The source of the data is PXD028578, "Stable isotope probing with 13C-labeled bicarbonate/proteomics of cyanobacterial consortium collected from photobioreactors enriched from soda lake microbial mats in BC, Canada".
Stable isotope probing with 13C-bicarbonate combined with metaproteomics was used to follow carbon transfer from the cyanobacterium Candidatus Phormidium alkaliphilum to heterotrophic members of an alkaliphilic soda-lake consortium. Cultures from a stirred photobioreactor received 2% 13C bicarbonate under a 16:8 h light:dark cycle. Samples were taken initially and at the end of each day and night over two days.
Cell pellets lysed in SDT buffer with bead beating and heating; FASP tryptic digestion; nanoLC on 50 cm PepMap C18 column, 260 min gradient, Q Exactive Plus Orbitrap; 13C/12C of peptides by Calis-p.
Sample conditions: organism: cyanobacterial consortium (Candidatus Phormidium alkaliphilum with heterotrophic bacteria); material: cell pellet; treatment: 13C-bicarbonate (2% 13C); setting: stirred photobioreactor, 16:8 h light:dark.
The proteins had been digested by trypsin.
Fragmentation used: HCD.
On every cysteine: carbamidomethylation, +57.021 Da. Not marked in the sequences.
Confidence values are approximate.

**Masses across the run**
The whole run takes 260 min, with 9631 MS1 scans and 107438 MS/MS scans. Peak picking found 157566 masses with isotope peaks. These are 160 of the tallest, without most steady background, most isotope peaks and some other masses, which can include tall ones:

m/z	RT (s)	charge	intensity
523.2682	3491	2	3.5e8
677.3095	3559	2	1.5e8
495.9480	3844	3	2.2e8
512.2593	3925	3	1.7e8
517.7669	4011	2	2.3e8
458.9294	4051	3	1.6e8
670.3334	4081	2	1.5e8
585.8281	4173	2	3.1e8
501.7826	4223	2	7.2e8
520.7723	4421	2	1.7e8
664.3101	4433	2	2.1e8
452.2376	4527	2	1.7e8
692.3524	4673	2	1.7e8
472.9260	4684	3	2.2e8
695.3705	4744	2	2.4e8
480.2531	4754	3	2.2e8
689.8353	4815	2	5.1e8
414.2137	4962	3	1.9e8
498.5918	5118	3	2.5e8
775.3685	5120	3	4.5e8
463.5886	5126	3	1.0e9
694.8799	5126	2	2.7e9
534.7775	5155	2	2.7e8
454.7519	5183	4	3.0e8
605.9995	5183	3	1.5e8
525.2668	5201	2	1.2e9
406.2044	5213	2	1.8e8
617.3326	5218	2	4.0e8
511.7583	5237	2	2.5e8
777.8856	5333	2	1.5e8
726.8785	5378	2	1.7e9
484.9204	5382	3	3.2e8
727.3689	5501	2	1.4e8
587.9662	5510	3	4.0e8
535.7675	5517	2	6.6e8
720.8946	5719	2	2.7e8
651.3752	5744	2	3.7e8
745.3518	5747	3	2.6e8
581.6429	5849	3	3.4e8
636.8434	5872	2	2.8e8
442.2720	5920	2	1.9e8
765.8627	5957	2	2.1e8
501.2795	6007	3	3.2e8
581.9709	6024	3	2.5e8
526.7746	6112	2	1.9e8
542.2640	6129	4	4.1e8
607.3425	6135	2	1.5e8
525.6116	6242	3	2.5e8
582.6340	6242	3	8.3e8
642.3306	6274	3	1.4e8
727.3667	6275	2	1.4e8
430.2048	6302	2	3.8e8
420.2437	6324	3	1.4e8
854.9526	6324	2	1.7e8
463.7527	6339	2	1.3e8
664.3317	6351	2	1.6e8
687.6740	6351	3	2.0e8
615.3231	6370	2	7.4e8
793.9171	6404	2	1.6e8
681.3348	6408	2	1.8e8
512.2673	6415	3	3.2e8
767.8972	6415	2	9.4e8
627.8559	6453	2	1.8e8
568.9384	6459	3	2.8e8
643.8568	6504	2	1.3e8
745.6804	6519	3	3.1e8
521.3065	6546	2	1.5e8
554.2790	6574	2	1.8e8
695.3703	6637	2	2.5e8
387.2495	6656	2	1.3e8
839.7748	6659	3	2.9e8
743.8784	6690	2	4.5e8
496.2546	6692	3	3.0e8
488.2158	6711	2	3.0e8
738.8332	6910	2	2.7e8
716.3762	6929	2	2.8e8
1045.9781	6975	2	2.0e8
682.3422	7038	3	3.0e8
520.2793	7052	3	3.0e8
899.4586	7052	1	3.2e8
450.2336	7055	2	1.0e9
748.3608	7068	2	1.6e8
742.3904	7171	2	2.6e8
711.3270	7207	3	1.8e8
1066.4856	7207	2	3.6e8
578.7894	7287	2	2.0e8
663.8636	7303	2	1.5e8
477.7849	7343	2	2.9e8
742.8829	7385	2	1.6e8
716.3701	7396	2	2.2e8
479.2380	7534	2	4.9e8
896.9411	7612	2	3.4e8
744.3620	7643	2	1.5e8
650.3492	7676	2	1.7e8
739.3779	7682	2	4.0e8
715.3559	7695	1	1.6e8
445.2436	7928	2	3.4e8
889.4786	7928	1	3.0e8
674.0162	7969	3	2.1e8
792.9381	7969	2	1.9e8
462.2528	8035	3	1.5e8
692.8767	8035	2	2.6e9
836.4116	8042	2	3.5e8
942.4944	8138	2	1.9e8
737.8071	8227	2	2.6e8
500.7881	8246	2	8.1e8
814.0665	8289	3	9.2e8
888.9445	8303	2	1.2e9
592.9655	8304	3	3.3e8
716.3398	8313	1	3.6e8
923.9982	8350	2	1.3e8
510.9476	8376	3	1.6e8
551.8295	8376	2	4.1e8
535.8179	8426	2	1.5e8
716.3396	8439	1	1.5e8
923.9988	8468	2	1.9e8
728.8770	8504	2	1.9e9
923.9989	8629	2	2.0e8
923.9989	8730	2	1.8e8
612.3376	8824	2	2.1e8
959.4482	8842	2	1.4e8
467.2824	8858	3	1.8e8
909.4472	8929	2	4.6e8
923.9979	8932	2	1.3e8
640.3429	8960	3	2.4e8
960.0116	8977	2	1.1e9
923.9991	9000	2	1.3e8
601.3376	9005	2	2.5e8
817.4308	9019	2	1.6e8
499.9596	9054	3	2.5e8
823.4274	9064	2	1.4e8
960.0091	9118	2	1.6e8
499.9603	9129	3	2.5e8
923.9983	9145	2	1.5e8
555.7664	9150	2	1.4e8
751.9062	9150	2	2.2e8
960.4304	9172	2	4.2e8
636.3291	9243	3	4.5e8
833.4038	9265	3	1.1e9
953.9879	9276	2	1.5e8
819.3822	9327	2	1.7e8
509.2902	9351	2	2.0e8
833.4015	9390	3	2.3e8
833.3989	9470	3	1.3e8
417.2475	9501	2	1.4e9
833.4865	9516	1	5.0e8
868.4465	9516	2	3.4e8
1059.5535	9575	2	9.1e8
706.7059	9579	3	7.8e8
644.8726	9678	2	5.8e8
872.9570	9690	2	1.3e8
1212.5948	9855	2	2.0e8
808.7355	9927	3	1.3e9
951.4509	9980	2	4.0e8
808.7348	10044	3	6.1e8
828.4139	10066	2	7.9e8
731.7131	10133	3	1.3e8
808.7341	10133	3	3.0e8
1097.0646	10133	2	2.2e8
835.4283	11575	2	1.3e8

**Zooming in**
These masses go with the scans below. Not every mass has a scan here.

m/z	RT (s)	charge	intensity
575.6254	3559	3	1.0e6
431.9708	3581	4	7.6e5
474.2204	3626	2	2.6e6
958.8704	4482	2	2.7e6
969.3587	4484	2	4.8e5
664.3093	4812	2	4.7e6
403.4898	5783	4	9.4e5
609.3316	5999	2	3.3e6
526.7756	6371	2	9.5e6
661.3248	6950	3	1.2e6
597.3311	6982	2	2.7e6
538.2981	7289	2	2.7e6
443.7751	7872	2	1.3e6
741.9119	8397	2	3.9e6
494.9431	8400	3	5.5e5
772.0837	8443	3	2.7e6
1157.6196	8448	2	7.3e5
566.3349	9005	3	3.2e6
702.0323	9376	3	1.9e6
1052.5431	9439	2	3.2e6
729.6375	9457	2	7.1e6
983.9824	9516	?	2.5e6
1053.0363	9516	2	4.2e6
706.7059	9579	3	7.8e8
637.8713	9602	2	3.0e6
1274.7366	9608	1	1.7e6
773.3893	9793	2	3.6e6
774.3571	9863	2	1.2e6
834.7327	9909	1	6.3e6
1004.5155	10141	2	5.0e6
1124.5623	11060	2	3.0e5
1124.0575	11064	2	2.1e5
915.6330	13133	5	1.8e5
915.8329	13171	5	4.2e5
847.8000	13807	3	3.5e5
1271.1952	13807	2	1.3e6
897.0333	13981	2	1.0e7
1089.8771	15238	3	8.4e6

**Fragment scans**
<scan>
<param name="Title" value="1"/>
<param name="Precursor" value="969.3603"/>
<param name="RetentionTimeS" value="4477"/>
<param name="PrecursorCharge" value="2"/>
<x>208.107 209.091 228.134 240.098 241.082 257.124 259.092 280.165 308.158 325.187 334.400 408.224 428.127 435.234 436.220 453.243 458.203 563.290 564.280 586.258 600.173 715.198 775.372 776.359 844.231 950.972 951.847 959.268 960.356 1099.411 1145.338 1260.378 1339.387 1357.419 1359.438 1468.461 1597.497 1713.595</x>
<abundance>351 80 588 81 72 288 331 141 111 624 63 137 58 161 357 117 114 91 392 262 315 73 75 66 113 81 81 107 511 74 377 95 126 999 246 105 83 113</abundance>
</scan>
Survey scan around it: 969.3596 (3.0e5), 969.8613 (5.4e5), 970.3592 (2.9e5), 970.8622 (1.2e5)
Top hit: QPVQQPDADDEDGDEEE, carrying a sodium ion in place of a proton (+21.982 Da) at an undetermined site (probable)
Assignments: 1357.419 y12, 325.187 b3, 228.134 VQ internal, 960.356 prec-H2O++, 564.280 b5-NH3, 1145.338 y10, 436.220 b4-NH3, 208.107 b2-H2O, 259.092 y2-H2O, 600.173 y5, 257.124 QQ internal, 435.234 b4-H2O, 1339.387 y12-H2O, 453.243 b4, 844.231 y7, 308.158 b3-NH3, 959.268 y8, 1468.461 y13-NH3, 1260.378 y11, 563.290 b5-H2O, 209.091 b2-NH3, 775.372 b7-H2O, 715.198 y6, 776.359 b7-NH3, 428.127 y3

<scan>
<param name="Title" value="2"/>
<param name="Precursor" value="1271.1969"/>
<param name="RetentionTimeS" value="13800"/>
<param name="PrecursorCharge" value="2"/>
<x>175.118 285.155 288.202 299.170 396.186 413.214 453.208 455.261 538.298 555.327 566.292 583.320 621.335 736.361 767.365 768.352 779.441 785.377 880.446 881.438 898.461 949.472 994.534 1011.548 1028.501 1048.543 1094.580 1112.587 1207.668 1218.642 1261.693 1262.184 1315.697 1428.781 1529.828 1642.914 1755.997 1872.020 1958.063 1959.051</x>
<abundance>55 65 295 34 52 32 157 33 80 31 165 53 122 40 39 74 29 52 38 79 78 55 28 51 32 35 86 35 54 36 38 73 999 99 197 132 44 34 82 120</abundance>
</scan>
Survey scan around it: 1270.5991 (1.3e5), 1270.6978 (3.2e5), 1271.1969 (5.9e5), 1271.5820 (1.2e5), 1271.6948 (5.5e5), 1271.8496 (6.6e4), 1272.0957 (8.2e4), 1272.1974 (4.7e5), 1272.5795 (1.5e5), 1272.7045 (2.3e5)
Top hit: QGVQGISDIITIPGLVNVDFADIR via the M+1 peak (confident)
Assignments: 1315.697 y12, 288.202 y2, 1529.828 y14, 566.292 b6-NH3, 453.208 b5-NH3, 1642.914 y15, 621.335 y5, 1959.051 y18 iso1, 1428.781 y13, 1094.580 b11-H2O, 1958.063 y18, 881.438 b9-NH3, 898.461 b9, 768.352 b8-NH3, 1262.184 prec-NH3++, 285.155 b3, 175.118 y1, 949.472 y8, 1207.668 b12-H2O, 583.320 b6, 396.186 b4-NH3, 785.377 b8, 1011.548 b10, 1755.997 y16, 736.361 y6, 767.365 b8-H2O, 880.446 b9-H2O, 1218.642 y11, 1112.587 b11, 1048.543 y9, 299.170 QGI internal, 413.214 b4, 555.327 a6

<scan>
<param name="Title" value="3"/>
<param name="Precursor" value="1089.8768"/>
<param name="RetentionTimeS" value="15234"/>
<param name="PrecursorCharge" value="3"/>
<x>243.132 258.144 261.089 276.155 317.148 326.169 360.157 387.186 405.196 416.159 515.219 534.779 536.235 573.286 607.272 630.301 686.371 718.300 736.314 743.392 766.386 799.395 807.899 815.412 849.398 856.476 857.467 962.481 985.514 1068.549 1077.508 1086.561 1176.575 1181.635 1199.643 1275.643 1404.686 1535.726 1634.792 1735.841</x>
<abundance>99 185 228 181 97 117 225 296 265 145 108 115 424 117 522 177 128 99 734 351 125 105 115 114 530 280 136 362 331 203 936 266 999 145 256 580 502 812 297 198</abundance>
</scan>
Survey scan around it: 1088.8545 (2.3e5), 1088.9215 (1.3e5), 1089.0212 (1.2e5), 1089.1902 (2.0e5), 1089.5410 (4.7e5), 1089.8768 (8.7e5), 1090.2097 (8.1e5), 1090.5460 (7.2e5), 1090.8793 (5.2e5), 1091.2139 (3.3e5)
Top hit: AMLCGANLSRANLEGANLIFADLRSTSDQR via the M+3 peak (unlikely) or AMLCGANLSRANLEGANLIFADLRSTSDQ[+0.9840]R via the M+2 peak (unlikely) or AMLCGANLSRANLEGAN[+0.9840]LIFADLRSTSDQR via the M+2 peak (unlikely)
Assignments under the best match: 1077.508 y9, 985.514 b19++, 630.301 b12++, 573.286 b11++, 815.412 b16++, 515.219 b5-H2O, 718.300 b7

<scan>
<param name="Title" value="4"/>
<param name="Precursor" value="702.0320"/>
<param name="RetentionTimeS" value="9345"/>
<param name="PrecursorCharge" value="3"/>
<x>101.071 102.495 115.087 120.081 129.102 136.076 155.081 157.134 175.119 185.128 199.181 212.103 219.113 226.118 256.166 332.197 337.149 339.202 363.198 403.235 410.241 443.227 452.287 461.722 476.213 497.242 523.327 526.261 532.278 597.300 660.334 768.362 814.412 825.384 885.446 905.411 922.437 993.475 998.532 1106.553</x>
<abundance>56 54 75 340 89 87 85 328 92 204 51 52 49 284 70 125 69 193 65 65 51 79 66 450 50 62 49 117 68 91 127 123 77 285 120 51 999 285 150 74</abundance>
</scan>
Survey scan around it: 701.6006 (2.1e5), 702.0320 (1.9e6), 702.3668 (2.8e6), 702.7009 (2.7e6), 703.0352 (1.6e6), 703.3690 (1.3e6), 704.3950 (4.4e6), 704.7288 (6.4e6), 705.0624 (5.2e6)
Top hit: ALFAEQPQLIAPGGNAYTSR (confident)
Assignments: 922.437 y9, 461.722 y9++, 120.081 imm. F, 157.134 a2, 825.384 y8, 993.475 y10, 226.118 QP internal, 185.128 b2, 339.202 PQL internal, 998.532 b9, 660.334 b6, 332.197 b3, 768.362 y7, 885.446 b8, 526.261 y4, 175.119 y1, 597.300 y5, 136.076 imm. Y, 155.081 PG internal, 1106.553 y11, 532.278 b5, 452.287 PQLI internal, 363.198 y3, 403.235 b4, 497.242 y10++, 101.071 imm. Q, 212.103 PGG internal, 905.411 y9-NH3, 476.213 FAEQ internal, 523.327 PQLIA internal, 219.113 FA internal

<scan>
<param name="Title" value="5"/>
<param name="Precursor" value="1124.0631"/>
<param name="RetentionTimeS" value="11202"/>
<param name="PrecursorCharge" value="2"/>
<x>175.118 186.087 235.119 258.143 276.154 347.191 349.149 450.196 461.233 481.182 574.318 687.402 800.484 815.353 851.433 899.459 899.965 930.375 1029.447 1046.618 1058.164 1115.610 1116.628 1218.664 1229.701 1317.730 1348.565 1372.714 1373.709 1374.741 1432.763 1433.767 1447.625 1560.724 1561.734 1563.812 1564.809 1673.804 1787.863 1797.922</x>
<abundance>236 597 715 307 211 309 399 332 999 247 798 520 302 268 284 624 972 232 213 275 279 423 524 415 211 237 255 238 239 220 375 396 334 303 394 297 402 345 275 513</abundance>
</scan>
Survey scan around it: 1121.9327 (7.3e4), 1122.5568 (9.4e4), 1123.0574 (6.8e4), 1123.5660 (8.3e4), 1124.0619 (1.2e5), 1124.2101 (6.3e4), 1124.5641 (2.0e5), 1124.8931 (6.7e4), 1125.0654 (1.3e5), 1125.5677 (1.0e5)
Top hit: ANYTPHMDVGDFVIIINAEK (confident)
Assignments: 461.233 y4, 899.965 y16++ iso1, 574.318 y5, 235.119 PH internal, 899.459 y16++, 186.087 b2, 687.402 y6, 1797.922 y16, 1218.664 y11, 1564.809 y14 iso1, 349.149 b3, 1433.767 y13 iso1, 1432.763 y13, 1673.804 b15, 1447.625 b13, 450.196 b4, 347.191 y3, 258.143 y2-H2O, 800.484 y7, 1563.812 y14, 1046.618 y9, 815.353 b7, 1348.565 b12, 481.182 PHMD internal, 1317.730 y12, 930.375 b8, 1029.447 b9, 276.154 y2

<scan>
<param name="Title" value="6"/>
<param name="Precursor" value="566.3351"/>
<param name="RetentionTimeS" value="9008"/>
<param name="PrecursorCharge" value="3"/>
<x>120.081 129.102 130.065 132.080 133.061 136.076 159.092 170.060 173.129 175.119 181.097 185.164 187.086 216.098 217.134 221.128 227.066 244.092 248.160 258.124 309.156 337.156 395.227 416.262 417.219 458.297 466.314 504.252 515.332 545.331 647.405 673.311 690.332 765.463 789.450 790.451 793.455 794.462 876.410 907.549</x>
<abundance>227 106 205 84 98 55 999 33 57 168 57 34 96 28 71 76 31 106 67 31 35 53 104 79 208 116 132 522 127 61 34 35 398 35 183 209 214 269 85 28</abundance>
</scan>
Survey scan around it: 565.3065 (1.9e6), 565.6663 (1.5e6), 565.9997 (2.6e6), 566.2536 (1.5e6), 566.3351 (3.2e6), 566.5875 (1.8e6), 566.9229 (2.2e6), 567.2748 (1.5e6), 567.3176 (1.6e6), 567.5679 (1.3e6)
Top hit: RPLVPTELPFSPITK via the M+2 peak (probable)
Assignments: 794.462 b7 iso1, 120.081 imm. F, 793.455 b7, 790.451 y7 iso1, 789.450 y7, 175.119 b3-H2O++, 466.314 b4, 458.297 y4, 129.102 y1-H2O, 395.227 y7++, 248.160 y2, 545.331 y5, 765.463 a7

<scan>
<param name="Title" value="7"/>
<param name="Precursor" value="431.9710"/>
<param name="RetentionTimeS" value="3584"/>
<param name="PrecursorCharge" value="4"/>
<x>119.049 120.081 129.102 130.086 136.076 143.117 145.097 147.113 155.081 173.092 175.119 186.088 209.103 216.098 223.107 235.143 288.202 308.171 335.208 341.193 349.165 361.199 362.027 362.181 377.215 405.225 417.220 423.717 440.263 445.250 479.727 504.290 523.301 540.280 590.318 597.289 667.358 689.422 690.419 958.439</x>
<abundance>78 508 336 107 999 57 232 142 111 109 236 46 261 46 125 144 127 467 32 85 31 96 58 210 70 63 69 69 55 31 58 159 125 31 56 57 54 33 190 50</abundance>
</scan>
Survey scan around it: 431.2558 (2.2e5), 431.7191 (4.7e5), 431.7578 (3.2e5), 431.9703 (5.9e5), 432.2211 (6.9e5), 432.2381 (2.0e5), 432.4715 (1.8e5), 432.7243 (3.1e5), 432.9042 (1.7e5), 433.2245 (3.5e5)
Top hit: AHVPVYVNEQM[+15.9949]VGHK via the M+1 peak (confident)
Assignments: 136.076 imm. Y, 308.171 b3, 129.102 y1-H2O, 209.103 b2, 504.290 b5, 147.113 y1, 523.301 y5-CH4SO, 130.086 y1-NH3, 341.193 y3, 405.225 b4, 479.727 y8++, 440.263 y4, 667.358 b6, 958.439 y8

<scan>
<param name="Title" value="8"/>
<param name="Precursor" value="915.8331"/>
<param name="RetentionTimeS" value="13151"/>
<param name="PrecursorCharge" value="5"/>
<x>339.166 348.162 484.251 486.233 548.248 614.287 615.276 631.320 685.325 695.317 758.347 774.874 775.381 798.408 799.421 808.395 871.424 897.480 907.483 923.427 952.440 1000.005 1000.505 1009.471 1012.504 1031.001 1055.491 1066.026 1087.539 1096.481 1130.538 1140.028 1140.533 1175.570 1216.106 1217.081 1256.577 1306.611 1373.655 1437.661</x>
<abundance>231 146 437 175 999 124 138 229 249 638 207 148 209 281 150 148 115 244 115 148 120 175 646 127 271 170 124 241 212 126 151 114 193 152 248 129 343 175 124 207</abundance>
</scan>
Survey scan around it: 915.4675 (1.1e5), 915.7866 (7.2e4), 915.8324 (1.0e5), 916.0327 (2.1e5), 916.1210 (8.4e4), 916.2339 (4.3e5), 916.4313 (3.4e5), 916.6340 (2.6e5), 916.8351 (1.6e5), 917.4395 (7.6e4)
Top hit: RDNVEALVDYMKNPTTFDGEFDISELHPATSSSDIFPEMR via the M+1 peak (probable)
Assignments: 798.408 b7, 1012.504 b9, 685.325 b6, 897.480 b8, 775.381 y6-NH3, 1437.661 y13, 1140.533 y20++ iso1, 1306.611 b11, 1175.570 b10, 774.874 b13++, 1009.471 y27+++, 614.287 b5, 1055.491 b18++, 952.440 y17++, 1140.028 y20++

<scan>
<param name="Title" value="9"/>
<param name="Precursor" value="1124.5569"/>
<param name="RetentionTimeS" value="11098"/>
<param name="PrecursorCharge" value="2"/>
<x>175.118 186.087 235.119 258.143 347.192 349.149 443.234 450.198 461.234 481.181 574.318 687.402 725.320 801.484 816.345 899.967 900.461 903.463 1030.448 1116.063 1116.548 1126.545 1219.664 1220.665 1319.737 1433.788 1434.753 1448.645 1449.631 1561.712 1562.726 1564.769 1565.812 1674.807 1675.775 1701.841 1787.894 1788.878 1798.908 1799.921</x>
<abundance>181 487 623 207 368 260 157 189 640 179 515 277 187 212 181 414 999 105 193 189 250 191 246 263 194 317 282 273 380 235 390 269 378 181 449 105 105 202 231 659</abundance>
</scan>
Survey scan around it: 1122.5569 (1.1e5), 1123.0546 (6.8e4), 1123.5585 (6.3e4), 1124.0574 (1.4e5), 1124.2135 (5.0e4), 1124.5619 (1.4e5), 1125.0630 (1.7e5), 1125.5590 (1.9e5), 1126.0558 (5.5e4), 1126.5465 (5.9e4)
Top hit: unidentified

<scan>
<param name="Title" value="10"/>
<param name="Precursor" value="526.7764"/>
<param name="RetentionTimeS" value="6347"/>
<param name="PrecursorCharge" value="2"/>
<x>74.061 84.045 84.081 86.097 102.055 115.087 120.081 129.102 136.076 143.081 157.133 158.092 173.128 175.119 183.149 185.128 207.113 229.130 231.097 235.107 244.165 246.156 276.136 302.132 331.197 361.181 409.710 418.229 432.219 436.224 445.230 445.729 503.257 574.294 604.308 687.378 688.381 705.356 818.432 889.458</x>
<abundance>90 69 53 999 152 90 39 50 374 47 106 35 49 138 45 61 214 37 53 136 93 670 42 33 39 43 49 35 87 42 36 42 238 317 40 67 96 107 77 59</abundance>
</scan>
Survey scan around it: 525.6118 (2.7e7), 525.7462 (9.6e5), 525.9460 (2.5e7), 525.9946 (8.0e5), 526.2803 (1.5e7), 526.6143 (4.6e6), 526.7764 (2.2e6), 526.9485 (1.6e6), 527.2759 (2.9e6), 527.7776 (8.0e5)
Top hit: YAITWSSPK (confident)
Assignments: 86.097 imm. L/I, 136.076 imm. Y, 207.113 a2, 235.107 b2, 705.356 y6, 157.133 AI-CO internal, 244.165 y2, 74.061 imm. T, 818.432 y7, 185.128 AI internal, 84.081 imm. K-NH3, 129.102 y1-H2O, 604.308 y5, 331.197 y3, 418.229 y4

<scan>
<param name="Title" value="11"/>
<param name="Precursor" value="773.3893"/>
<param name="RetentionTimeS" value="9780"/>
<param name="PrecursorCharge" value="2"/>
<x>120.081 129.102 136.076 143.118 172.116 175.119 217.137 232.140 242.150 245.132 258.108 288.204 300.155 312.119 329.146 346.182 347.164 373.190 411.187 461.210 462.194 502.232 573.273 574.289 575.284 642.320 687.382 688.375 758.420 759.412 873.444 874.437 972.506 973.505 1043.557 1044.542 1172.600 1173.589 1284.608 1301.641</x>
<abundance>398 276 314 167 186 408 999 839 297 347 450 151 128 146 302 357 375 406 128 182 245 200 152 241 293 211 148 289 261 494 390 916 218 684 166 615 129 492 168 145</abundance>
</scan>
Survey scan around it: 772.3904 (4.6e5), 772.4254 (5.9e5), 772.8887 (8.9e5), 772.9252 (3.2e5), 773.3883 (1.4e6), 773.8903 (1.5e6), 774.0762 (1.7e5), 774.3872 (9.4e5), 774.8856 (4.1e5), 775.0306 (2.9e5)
Top hit: no confident match

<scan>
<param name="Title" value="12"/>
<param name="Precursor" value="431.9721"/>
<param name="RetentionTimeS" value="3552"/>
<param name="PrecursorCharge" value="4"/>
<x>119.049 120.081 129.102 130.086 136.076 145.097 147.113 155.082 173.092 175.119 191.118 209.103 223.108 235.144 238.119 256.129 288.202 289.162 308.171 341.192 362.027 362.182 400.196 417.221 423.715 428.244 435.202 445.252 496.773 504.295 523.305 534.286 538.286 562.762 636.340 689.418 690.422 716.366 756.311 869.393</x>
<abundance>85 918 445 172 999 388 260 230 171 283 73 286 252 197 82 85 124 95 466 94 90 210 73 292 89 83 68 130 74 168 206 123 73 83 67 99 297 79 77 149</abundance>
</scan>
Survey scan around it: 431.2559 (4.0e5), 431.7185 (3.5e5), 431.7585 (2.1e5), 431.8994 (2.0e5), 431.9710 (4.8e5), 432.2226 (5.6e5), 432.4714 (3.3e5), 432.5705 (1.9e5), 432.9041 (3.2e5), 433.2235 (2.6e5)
Top hit: AHVPVYVNEQM[+15.9949]VGHK via the M+1 peak (possible)
Assignments: 136.076 imm. Y, 308.171 b3, 129.102 y1-H2O, 209.103 b2, 147.113 y1, 130.086 y1-NH3, 504.295 b5, 341.192 y3

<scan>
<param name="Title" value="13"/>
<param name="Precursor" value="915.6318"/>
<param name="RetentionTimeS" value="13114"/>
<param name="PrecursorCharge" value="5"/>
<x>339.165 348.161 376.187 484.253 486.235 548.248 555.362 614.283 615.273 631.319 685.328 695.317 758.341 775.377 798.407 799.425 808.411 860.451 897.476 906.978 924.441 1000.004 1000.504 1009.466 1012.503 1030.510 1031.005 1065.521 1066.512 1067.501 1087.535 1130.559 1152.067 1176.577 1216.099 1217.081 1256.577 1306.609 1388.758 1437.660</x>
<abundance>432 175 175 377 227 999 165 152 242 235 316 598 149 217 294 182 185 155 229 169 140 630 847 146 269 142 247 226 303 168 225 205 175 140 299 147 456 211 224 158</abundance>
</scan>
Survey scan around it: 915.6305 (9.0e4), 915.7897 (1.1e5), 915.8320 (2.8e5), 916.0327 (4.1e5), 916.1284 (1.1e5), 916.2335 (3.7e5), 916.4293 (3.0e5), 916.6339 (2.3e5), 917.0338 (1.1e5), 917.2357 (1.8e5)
Top hit: RDNVEALVDYMKNPTTFDGEFDISELHPATSSSDIFPEMR (probable)
Assignments: 685.328 b6, 1066.512 y19++, 798.407 b7, 1012.503 b9, 897.476 b8, 775.377 y6-NH3, 1306.609 b11, 376.187 FDI internal, 1437.660 y13, 614.283 b5, 1009.466 y27+++, 924.441 b16++

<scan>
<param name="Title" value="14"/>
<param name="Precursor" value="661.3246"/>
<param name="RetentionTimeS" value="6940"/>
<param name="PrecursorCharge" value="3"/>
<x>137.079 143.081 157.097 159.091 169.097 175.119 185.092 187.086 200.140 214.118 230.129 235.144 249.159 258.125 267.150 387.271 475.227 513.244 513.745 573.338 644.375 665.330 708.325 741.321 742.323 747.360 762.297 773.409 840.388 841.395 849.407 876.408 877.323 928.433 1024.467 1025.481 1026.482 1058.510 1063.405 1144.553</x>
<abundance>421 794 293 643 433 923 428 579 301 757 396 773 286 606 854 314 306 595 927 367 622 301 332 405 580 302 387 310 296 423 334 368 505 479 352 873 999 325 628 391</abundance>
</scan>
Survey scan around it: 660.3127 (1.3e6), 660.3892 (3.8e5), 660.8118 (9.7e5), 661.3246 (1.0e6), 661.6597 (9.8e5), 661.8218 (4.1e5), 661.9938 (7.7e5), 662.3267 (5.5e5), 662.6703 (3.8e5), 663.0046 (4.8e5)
Top hit: AAAAN[+0.9840]YFKQDQEAADLVR (probable) or AAAANYFKQ[+0.9840]DQEAADLVR (unlikely)
Assignments under the best match: 175.119 y1, 267.150 b4-H2O, 143.081 b2, 214.118 b3, 644.375 y6, 1144.553 y10, 876.408 y15-NH3++, 573.338 y5, 849.407 y14++, 387.271 y3, 773.409 y7, 475.227 b9-NH3++

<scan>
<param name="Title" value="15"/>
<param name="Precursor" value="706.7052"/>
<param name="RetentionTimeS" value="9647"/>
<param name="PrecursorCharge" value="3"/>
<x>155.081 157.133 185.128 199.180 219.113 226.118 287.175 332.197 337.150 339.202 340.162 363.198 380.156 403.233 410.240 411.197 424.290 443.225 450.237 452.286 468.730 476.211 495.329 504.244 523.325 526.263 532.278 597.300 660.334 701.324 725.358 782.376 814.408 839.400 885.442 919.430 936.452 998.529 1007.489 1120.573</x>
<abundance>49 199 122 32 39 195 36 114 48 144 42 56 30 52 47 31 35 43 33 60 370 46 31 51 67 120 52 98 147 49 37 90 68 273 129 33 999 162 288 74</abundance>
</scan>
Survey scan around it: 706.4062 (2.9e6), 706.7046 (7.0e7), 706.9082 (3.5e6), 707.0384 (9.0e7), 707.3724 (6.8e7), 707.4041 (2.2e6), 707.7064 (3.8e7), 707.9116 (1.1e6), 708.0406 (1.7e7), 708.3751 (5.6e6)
Top hit: no reliable match

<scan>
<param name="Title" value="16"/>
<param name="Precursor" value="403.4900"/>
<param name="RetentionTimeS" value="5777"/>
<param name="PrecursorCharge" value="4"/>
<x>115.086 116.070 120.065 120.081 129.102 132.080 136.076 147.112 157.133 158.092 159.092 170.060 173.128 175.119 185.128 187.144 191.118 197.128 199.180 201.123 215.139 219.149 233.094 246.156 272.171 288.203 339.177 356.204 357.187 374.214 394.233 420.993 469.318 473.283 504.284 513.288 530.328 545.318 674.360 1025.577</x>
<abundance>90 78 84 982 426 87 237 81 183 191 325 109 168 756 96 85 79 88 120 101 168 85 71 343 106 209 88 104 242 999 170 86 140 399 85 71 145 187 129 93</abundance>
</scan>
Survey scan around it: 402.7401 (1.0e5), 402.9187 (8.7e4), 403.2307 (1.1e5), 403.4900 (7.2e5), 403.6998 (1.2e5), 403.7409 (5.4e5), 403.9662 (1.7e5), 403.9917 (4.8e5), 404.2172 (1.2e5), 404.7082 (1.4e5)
Top hit: WKDKPVALSIVQAR (probable)
Assignments: 374.214 y3, 175.119 y1, 473.283 y4, 246.156 y2, 159.092 imm. W, 357.187 y3-NH3, 158.092 b2++, 157.133 AL-CO internal, 173.128 LS-CO internal, 356.204 y3-H2O, 201.123 LS internal, 185.128 AL internal, 1025.577 b9, 197.128 PV internal, 504.284 b9-H2O++, 513.288 b9++

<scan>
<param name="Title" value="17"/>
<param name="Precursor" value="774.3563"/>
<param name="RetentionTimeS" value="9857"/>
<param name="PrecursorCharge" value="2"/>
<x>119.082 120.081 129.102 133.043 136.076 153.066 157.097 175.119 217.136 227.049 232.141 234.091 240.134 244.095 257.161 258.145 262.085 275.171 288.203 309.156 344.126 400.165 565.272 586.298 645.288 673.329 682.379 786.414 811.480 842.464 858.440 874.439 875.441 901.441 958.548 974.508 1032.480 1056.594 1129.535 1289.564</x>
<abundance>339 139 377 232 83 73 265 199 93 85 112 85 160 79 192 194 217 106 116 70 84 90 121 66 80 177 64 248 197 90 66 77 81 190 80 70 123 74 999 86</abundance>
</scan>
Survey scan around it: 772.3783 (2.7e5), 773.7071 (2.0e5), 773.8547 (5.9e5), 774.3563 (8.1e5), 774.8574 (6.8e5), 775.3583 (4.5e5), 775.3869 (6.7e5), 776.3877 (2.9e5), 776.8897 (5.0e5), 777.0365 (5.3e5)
Top hit: GVTCPMDLSTYFR via the M+1 peak (confident)
Assignments: 1129.535 y9, 129.102 a2, 157.097 b2, 786.414 y6, 133.043 imm. C(cam), 262.085 TC internal, 175.119 y1, 258.145 b3, 901.441 y7, 673.329 y5, 240.134 b3-H2O, 120.081 imm. F, 1032.480 y8, 565.272 y9++, 400.165 b4-H2O, 1289.564 y10, 234.091 TC-CO internal, 344.126 PMD internal, 136.076 imm. Y, 645.288 y10++, 586.298 y4

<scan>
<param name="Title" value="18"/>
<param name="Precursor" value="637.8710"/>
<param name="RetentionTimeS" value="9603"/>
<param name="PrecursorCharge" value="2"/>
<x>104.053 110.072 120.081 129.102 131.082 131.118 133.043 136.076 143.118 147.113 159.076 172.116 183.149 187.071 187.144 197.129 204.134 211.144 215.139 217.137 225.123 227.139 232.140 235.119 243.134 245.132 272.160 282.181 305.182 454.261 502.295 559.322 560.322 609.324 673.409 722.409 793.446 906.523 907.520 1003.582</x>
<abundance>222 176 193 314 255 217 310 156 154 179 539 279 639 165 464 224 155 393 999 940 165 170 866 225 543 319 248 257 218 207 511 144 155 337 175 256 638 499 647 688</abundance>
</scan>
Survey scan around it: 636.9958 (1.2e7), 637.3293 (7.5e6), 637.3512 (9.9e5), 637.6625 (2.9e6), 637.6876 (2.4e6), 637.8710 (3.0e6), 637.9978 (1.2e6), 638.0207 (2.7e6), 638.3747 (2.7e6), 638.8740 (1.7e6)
Top hit: SALPLAIGLYEK (confident)
Assignments: 1003.582 y9, 793.446 y7, 159.076 b2, 502.295 y9++, 906.523 y8, 609.324 y5, 129.102 y1-H2O, 282.181 ALP internal, 722.409 y6, 131.082 a2, 272.160 b3, 147.113 y1, 136.076 imm. Y

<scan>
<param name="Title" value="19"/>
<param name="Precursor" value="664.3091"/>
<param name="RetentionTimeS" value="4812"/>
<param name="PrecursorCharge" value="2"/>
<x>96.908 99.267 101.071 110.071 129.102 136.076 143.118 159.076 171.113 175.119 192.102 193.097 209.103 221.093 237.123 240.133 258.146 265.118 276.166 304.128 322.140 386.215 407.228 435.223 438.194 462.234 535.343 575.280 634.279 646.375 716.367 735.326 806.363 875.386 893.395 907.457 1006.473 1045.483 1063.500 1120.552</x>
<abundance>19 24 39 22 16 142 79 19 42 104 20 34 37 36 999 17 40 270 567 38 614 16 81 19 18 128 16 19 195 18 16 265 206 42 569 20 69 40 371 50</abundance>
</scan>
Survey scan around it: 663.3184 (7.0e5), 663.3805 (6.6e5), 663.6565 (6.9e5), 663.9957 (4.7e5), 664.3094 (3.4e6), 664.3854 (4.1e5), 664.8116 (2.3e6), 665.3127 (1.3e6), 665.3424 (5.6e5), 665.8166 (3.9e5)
Top hit: TYGLSATGDADTR (confident)
Assignments: 237.123 a2, 322.140 b3, 893.395 y9, 276.166 y2, 1063.500 y11, 265.118 b2, 735.326 y7, 806.363 y8, 634.279 y6, 136.076 imm. Y, 462.234 y4, 175.119 y1, 407.228 a4, 143.118 GL-CO internal, 1006.473 y10, 171.113 GL internal, 875.386 y9-H2O, 1045.483 y11-H2O, 258.146 GLS internal, 304.128 b3-H2O, 221.093 YG internal, 193.097 YG-CO internal, 435.223 b4, 159.076 SA internal, 575.280 b6-H2O, 438.194 y9-H2O++, 240.133 GLS-H2O internal

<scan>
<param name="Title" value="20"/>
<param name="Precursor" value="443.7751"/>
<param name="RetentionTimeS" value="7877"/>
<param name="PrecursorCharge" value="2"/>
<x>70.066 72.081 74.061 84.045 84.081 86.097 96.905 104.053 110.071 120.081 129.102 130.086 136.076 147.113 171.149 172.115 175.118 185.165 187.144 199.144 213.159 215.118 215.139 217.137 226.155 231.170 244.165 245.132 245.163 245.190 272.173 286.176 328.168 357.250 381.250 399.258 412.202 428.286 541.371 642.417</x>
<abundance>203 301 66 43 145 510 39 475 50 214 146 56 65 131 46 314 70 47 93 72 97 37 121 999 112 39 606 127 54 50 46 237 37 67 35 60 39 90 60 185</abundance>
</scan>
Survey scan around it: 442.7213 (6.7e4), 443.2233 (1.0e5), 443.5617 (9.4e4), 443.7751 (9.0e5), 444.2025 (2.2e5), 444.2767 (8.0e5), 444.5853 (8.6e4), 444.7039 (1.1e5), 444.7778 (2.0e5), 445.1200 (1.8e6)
Top hit: MLTIALPK (confident)
Assignments: 217.137 a2, 244.165 y2, 86.097 imm. L/I, 104.053 imm. M, 286.176 TIA internal, 70.066 imm. P, 642.417 y6, 129.102 y1-H2O, 84.081 imm. K-NH3, 147.113 y1, 245.132 b2, 215.139 LT internal, 226.155 y2-H2O, 187.144 LT-CO internal, 428.286 y4, 357.250 y3, 74.061 imm. T, 541.371 y5, 399.258 LTIA internal, 130.086 y1-NH3, 328.168 b3-H2O

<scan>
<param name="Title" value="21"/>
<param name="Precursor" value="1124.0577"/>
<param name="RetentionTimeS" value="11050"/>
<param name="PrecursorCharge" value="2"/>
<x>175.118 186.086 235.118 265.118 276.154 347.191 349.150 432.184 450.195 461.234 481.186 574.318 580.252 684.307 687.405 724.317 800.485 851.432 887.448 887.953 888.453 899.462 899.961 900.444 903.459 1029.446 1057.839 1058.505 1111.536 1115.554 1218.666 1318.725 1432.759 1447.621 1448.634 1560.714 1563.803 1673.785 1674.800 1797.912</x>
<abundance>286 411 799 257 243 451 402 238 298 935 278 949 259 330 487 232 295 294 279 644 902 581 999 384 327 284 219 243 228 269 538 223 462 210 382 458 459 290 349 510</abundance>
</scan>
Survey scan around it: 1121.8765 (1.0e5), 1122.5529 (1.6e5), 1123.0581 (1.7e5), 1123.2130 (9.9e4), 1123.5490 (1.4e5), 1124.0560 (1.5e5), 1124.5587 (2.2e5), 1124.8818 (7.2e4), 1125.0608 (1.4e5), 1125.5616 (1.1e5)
The same precursor as scan 5, but 3 min earlier. The peaks in common include scan 5's y5, y6, y7, y11, y13, y14, y16 and y16++.
Top hit: ANYTPHMDVGDFVIIINAEK (confident)
Assignments: 899.961 y16++ iso1, 574.318 y5, 461.234 y4, 235.118 PH internal, 899.462 y16++, 1218.666 y11, 1797.912 y16, 687.405 y6, 1432.759 y13, 1563.803 y14, 1560.714 b14, 347.191 y3, 186.086 b2, 349.150 b3, 1674.800 b15 iso1, 684.307 b6, 450.195 b4, 800.485 y7, 1673.785 b15, 1029.446 b9, 481.186 PHMD internal, 1115.554 prec-NH3++, 580.252 PHMDV internal, 265.118 YT internal, 276.154 y2, 432.184 b4-H2O, 724.317 b13++, 1447.621 b13

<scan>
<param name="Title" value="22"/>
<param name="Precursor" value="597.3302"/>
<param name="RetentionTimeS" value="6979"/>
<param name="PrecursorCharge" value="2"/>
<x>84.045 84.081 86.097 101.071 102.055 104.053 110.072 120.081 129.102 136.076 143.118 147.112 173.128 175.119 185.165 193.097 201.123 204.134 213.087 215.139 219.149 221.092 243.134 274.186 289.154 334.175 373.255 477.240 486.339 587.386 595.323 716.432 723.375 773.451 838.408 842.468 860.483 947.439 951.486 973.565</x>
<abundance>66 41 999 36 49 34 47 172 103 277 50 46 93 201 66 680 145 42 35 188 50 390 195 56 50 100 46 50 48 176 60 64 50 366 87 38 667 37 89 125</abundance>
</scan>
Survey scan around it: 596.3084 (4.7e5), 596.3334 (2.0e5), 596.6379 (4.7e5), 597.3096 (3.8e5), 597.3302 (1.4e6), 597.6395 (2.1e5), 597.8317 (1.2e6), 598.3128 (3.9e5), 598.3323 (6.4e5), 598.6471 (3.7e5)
Top hit: GYLSGETLVVR (confident)
Assignments: 86.097 imm. L/I, 193.097 a2, 860.483 y8, 221.092 b2, 773.451 y7, 136.076 imm. Y, 175.119 y1, 215.139 TL internal, 587.386 y5, 201.123 LS internal, 973.565 y9, 334.175 b3, 173.128 LS-CO internal, 84.045 imm. E-H2O, 716.432 y6, 274.186 y2, 102.055 imm. E, 486.339 y4, 373.255 y3, 842.468 y8-H2O

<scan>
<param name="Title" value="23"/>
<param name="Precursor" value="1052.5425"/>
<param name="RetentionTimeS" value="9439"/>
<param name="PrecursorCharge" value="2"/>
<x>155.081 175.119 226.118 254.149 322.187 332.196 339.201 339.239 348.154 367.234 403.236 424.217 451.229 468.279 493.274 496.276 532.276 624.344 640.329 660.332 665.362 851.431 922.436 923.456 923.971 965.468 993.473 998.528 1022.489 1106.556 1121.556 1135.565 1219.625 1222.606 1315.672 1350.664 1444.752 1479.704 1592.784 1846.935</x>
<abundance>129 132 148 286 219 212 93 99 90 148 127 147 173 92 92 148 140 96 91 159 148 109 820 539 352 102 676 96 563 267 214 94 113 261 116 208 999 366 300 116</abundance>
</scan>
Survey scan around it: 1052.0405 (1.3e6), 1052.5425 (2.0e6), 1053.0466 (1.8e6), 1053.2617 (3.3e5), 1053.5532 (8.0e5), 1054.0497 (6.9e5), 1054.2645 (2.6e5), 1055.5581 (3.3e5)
The same neutral mass as scan 4, in a different charge state, but 2 min later. The peaks in common include that scan's b4, b5, b6, b9, y1, y9, y10 and y11.
Top hit: ALFAEQPQLIAPGGNAYTSR (probable)
Assignments: 1444.752 y14, 922.436 y9, 993.473 y10, 1106.556 y11, 332.196 b3, 660.332 b6, 226.118 QP internal, 532.276 b5, 175.119 y1, 155.081 PG internal, 403.236 b4, 851.431 y16++, 998.528 b9, 339.201 PQL internal, 348.154 FAE internal

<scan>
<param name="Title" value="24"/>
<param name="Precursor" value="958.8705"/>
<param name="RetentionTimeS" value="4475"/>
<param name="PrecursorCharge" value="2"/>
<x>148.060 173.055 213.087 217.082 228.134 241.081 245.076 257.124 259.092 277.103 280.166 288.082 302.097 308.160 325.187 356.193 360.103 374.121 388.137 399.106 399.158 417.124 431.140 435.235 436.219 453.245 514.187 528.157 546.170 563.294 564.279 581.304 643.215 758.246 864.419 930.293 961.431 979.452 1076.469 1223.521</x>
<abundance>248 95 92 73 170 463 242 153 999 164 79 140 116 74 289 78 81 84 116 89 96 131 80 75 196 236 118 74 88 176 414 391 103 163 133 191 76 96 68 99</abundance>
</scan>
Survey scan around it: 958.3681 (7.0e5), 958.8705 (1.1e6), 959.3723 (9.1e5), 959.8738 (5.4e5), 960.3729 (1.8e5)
Top hit: QPVQQPDADDEDGDEEE via the M+1 peak (confident)
Assignments: 259.092 y2-H2O, 564.279 b5-NH3, 581.304 b5, 325.187 b3, 148.060 y1, 245.076 DE internal, 453.245 b4, 436.219 b4-NH3, 563.294 b5-H2O, 228.134 VQ internal, 277.103 y2, 257.124 QQ internal, 288.082 DGD internal, 864.419 b8, 417.124 DADD internal, 388.137 y3-H2O, 302.097 DAD internal, 1223.521 b11, 979.452 b9, 173.055 DG internal, 213.087 PD internal, 374.121 DEE internal, 360.103 DDE internal, 431.140 ADDE internal, 356.193 VQQ internal, 961.431 b9-H2O, 435.235 b4-H2O, 308.160 b3-NH3, 217.082 DE-CO internal, 1076.469 b10-H2O

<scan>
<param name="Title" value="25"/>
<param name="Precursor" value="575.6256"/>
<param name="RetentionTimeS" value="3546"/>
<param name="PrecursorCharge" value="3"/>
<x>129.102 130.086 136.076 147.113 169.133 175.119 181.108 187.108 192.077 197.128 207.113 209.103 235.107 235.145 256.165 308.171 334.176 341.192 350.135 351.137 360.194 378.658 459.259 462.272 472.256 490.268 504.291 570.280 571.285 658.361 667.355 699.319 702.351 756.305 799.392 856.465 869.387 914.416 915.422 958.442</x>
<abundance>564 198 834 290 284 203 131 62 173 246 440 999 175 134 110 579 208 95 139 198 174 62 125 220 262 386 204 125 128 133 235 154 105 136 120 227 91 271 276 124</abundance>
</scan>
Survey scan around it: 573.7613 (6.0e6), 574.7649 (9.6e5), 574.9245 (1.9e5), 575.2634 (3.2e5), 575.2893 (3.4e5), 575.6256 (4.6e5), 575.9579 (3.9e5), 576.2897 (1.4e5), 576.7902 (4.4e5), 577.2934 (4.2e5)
Top hit: AHVPVYVNEQM[+15.9949]VGHK via the M+1 peak (confident)
Assignments: 209.103 b2, 136.076 imm. Y, 308.171 b3, 129.102 y1-H2O, 147.113 y1, 169.133 VP-CO internal, 197.128 VP internal, 667.355 b6, 504.291 b5, 130.086 y1-NH3, 360.194 PVY internal, 181.108 a2, 459.259 VPVY internal, 958.442 y8, 341.192 y3

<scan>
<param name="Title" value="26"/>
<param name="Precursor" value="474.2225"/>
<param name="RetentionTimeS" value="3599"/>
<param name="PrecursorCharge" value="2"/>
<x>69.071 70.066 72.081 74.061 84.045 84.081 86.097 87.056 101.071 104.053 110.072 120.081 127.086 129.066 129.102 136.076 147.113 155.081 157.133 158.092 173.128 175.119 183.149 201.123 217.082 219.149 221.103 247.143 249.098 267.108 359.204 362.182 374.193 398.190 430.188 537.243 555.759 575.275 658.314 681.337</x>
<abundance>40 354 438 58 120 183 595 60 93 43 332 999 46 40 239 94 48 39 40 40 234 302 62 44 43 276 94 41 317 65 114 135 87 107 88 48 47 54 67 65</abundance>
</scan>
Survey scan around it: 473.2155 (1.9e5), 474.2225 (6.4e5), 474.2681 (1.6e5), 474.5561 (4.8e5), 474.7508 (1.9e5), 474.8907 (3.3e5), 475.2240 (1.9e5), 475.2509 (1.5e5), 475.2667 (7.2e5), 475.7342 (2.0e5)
Top hit: EHFEVMR (likely)
Assignments: 120.081 imm. F, 72.081 imm. V, 110.072 imm. H, 249.098 b2-H2O, 175.119 y1, 84.045 imm. E-H2O, 267.108 b2, 681.337 y5, 104.053 imm. M, 158.092 y1-NH3

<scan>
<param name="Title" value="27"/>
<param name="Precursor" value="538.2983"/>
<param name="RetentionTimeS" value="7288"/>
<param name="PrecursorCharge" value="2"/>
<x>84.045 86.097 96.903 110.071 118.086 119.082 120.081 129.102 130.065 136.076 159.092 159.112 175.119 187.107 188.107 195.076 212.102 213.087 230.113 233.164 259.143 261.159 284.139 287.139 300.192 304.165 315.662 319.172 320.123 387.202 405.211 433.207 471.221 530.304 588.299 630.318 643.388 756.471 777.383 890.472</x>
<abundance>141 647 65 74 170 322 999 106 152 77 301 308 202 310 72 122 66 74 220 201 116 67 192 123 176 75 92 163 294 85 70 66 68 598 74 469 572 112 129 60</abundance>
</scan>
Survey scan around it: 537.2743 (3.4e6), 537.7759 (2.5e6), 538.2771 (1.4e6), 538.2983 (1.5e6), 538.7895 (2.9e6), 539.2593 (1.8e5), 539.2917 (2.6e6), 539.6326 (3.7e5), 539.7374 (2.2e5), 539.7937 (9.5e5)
Top hit: GDFILGQAVR (probable)
Assignments: 120.081 imm. F, 86.097 imm. L/I, 530.304 y5, 643.388 y6, 320.123 b3, 175.119 y1, 233.164 FI-CO internal, 84.045 imm. Q-NH3, 756.471 y7, 405.211 a4, 261.159 FI internal, 433.207 b4
Likely co-fragmented peptide: SVLFPVDGSR/2 at m/z 538.79, with 187.107 b2, 300.192 b3, 319.172 y3, 630.318 y6, 777.383 y7, 890.472 y8

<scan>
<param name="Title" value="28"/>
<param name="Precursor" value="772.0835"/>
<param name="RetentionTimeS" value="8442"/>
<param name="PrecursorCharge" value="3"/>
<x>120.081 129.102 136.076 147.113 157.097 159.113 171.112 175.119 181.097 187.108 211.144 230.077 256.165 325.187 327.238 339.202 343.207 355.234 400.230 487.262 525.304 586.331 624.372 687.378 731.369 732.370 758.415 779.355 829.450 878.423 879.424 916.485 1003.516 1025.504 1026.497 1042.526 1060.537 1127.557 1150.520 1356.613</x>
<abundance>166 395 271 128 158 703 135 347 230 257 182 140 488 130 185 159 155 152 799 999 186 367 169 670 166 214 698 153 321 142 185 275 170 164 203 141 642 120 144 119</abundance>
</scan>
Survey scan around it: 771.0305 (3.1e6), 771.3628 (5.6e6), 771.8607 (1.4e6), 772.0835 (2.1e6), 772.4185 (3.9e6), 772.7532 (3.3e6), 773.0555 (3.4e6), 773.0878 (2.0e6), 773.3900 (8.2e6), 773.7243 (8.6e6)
Top hit: VGVVTSVLGQGTGVGSASATVSGPAR (probable)
Assignments: 487.262 y5, 400.230 y4, 159.113 SV-CO internal, 758.415 y8, 687.378 y7, 1060.537 y12, 256.165 b3, 129.102 a2, 586.331 y6, 175.119 y1, 916.485 y10, 187.108 SV internal, 525.304 b6-H2O, 327.238 a4, 1003.516 y11, 624.372 b7-H2O, 157.097 b2, 343.207 y3, 355.234 b4, 1042.526 y12-H2O, 171.112 LG internal

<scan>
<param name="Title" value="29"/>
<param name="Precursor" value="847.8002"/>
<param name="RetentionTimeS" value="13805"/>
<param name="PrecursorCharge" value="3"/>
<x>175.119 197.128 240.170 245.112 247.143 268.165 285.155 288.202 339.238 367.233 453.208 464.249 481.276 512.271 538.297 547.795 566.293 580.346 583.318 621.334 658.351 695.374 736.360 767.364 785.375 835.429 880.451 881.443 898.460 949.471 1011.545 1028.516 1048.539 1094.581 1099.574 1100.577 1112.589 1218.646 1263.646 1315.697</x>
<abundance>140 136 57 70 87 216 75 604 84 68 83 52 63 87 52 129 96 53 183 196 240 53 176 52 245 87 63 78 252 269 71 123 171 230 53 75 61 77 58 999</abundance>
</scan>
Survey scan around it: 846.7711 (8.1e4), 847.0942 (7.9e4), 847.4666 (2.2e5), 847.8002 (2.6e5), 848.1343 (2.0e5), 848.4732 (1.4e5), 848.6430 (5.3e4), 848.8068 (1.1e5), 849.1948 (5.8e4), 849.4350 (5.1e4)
Top hit: QGVQGISDIITIPGLVNVDFADIR via the M+1 peak (confident)
Assignments: 1315.697 y12, 288.202 y2, 949.471 y8, 898.460 b9, 785.375 b8, 658.351 y12++, 1094.581 b11-H2O, 268.165 IPG internal, 621.334 y5, 583.318 b6, 736.360 y6, 1048.539 y9, 175.119 y1, 566.293 b6-NH3, 835.429 y7, 453.208 b5-NH3, 1218.646 y11, 285.155 b3, 1011.545 b10, 367.233 PGLV internal, 481.276 PGLVN internal, 880.451 b9-H2O, 1112.589 b11, 580.346 PGLVNV internal, 767.364 b8-H2O

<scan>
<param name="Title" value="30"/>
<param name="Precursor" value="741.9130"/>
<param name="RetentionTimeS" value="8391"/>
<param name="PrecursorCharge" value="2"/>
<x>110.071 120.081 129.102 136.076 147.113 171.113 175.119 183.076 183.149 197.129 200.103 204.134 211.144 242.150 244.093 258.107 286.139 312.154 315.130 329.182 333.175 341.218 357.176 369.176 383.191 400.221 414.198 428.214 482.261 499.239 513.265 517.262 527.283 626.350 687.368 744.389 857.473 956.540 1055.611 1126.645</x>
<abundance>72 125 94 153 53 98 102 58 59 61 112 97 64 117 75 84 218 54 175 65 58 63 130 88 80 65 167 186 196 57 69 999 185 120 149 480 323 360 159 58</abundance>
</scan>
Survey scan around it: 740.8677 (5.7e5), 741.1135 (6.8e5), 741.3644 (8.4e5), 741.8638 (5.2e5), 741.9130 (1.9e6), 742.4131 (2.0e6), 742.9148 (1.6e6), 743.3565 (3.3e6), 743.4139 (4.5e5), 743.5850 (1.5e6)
Top hit: LGDAAVVLGGIPSEGK (confident)
Assignments: 517.262 y5, 744.389 y8, 956.540 y10, 857.473 y9, 286.139 b3, 428.214 b5, 527.283 b6, 315.130 GDAA internal, 1055.611 y11, 687.368 y7, 357.176 b4, 626.350 b7, 242.150 AAV internal, 171.113 b2, 204.134 y2, 129.102 y1-H2O, 258.107 DAA internal, 244.093 GDA internal, 329.182 a4, 400.221 a5, 211.144 IP internal, 341.218 AAVV internal, 183.149 IP-CO internal, 333.175 y3, 1126.645 y12, 147.113 y1

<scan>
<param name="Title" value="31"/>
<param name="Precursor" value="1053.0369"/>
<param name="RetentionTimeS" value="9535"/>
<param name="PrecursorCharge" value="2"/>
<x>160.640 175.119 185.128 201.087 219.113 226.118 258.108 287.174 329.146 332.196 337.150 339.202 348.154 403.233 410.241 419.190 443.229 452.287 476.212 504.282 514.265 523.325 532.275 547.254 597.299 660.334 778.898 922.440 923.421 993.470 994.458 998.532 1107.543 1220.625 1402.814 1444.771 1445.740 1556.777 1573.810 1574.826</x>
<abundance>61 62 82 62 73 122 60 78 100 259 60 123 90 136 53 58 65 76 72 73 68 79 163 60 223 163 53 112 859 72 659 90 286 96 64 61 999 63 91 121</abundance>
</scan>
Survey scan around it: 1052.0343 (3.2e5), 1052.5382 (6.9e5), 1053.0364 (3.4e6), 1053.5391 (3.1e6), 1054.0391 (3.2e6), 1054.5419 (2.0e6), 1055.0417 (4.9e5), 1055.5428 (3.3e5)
Compared with scan 4, this peptide measures about 0.99 Da heavier. Shared peaks include scan 4's b2, b3, b4, b5, b6, b9, y1 and y5. Shifted by that mass: that scan's y9 to 923.421, y10 to 994.458, y11 to 1107.543.
Top hit: ALFAEQPQLIAPGGN[+0.9840]AYTSR (probable)
Assignments: 1445.740 y14, 923.421 y9, 994.458 y10, 1107.543 y11, 332.196 b3, 597.299 y5, 660.334 b6, 532.275 b5, 403.233 b4, 339.202 PQL internal, 226.118 QP internal, 1574.826 y15 iso1, 329.146 AEQ internal, 1220.625 y12, 1573.810 y15, 998.532 b9, 348.154 FAE internal, 185.128 b2, 523.325 PQLIA internal, 452.287 PQLI internal, 219.113 FA internal, 504.282 a5, 476.212 FAEQ internal, 514.265 b5-H2O, 1556.777 y15-NH3, 201.087 AE internal, 175.119 y1, 258.108 EQ internal

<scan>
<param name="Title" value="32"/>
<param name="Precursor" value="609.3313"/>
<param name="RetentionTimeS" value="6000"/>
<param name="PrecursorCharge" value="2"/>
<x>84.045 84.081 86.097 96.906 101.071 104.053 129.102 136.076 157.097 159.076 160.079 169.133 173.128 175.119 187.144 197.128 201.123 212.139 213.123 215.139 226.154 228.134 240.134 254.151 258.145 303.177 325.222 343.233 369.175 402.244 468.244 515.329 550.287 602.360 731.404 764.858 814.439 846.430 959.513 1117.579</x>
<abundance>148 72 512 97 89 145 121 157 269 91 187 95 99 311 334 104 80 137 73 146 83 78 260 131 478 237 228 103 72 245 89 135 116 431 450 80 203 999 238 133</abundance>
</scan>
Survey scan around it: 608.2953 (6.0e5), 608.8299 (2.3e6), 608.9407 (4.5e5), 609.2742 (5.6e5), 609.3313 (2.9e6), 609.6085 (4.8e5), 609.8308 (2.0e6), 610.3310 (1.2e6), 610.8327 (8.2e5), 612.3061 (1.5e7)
Top hit: VGTLDESLVQR via the M+1 peak (confident)
Assignments: 846.430 y7, 86.097 imm. L/I, 258.145 b3, 731.404 y6, 602.360 y5, 187.144 TL-CO internal, 175.119 y1, 157.097 b2, 240.134 b3-H2O, 402.244 y3, 959.513 y8, 303.177 y2, 84.045 imm. E-H2O, 215.139 TL internal, 515.329 y4, 1117.579 y10, 129.102 a2, 550.287 y10-H2O++, 197.128 TL-H2O internal, 173.128 SL-CO internal, 159.076 GT internal, 468.244 b5-H2O, 101.071 imm. Q, 201.123 SL internal, 228.134 VQ internal

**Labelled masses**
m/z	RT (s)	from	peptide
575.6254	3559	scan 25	AHVPVYVNEQM[+15.9949]VGHK via the M+1 peak
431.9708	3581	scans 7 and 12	AHVPVYVNEQM[+15.9949]VGHK via the M+1 peak
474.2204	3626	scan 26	EHFEVMR (uncertain)
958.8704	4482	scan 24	QPVQQPDADDEDGDEEE via the M+1 peak
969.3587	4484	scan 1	QPVQQPDADDEDGDEEE, carrying a sodium ion in place of a proton (+21.982 Da) at an undetermined site
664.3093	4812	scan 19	TYGLSATGDADTR
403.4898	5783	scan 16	WKDKPVALSIVQAR
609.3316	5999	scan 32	VGTLDESLVQR via the M+1 peak
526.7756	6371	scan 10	YAITWSSPK
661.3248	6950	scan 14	AAAAN[+0.9840]YFKQDQEAADLVR (site uncertain)
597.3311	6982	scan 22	GYLSGETLVVR
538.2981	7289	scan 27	GDFILGQAVR
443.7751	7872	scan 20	MLTIALPK
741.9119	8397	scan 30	LGDAAVVLGGIPSEGK
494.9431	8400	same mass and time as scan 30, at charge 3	LGDAAVVLGGIPSEGK
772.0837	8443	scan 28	VGVVTSVLGQGTGVGSASATVSGPAR
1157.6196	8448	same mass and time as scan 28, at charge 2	VGVVTSVLGQGTGVGSASATVSGPAR
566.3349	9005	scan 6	RPLVPTELPFSPITK via the M+2 peak
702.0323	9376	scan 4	ALFAEQPQLIAPGGNAYTSR
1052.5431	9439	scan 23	ALFAEQPQLIAPGGNAYTSR
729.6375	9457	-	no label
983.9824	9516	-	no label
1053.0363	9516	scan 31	ALFAEQPQLIAPGGN[+0.9840]AYTSR
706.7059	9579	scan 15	no label
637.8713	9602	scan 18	SALPLAIGLYEK
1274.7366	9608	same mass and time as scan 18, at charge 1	SALPLAIGLYEK
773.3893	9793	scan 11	no label
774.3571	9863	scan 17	GVTCPMDLSTYFR via the M+1 peak
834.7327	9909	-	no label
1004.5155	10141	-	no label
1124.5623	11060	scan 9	no label
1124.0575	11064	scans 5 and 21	ANYTPHMDVGDFVIIINAEK
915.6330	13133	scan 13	RDNVEALVDYMKNPTTFDGEFDISELHPATSSSDIFPEMR
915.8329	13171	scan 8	RDNVEALVDYMKNPTTFDGEFDISELHPATSSSDIFPEMR via the M+1 peak
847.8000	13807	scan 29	QGVQGISDIITIPGLVNVDFADIR via the M+1 peak
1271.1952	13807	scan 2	QGVQGISDIITIPGLVNVDFADIR via the M+1 peak
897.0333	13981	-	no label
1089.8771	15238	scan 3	AMLCGANLSRANLEGANLIFADLRSTSDQR via the M+3 peak (only a guess)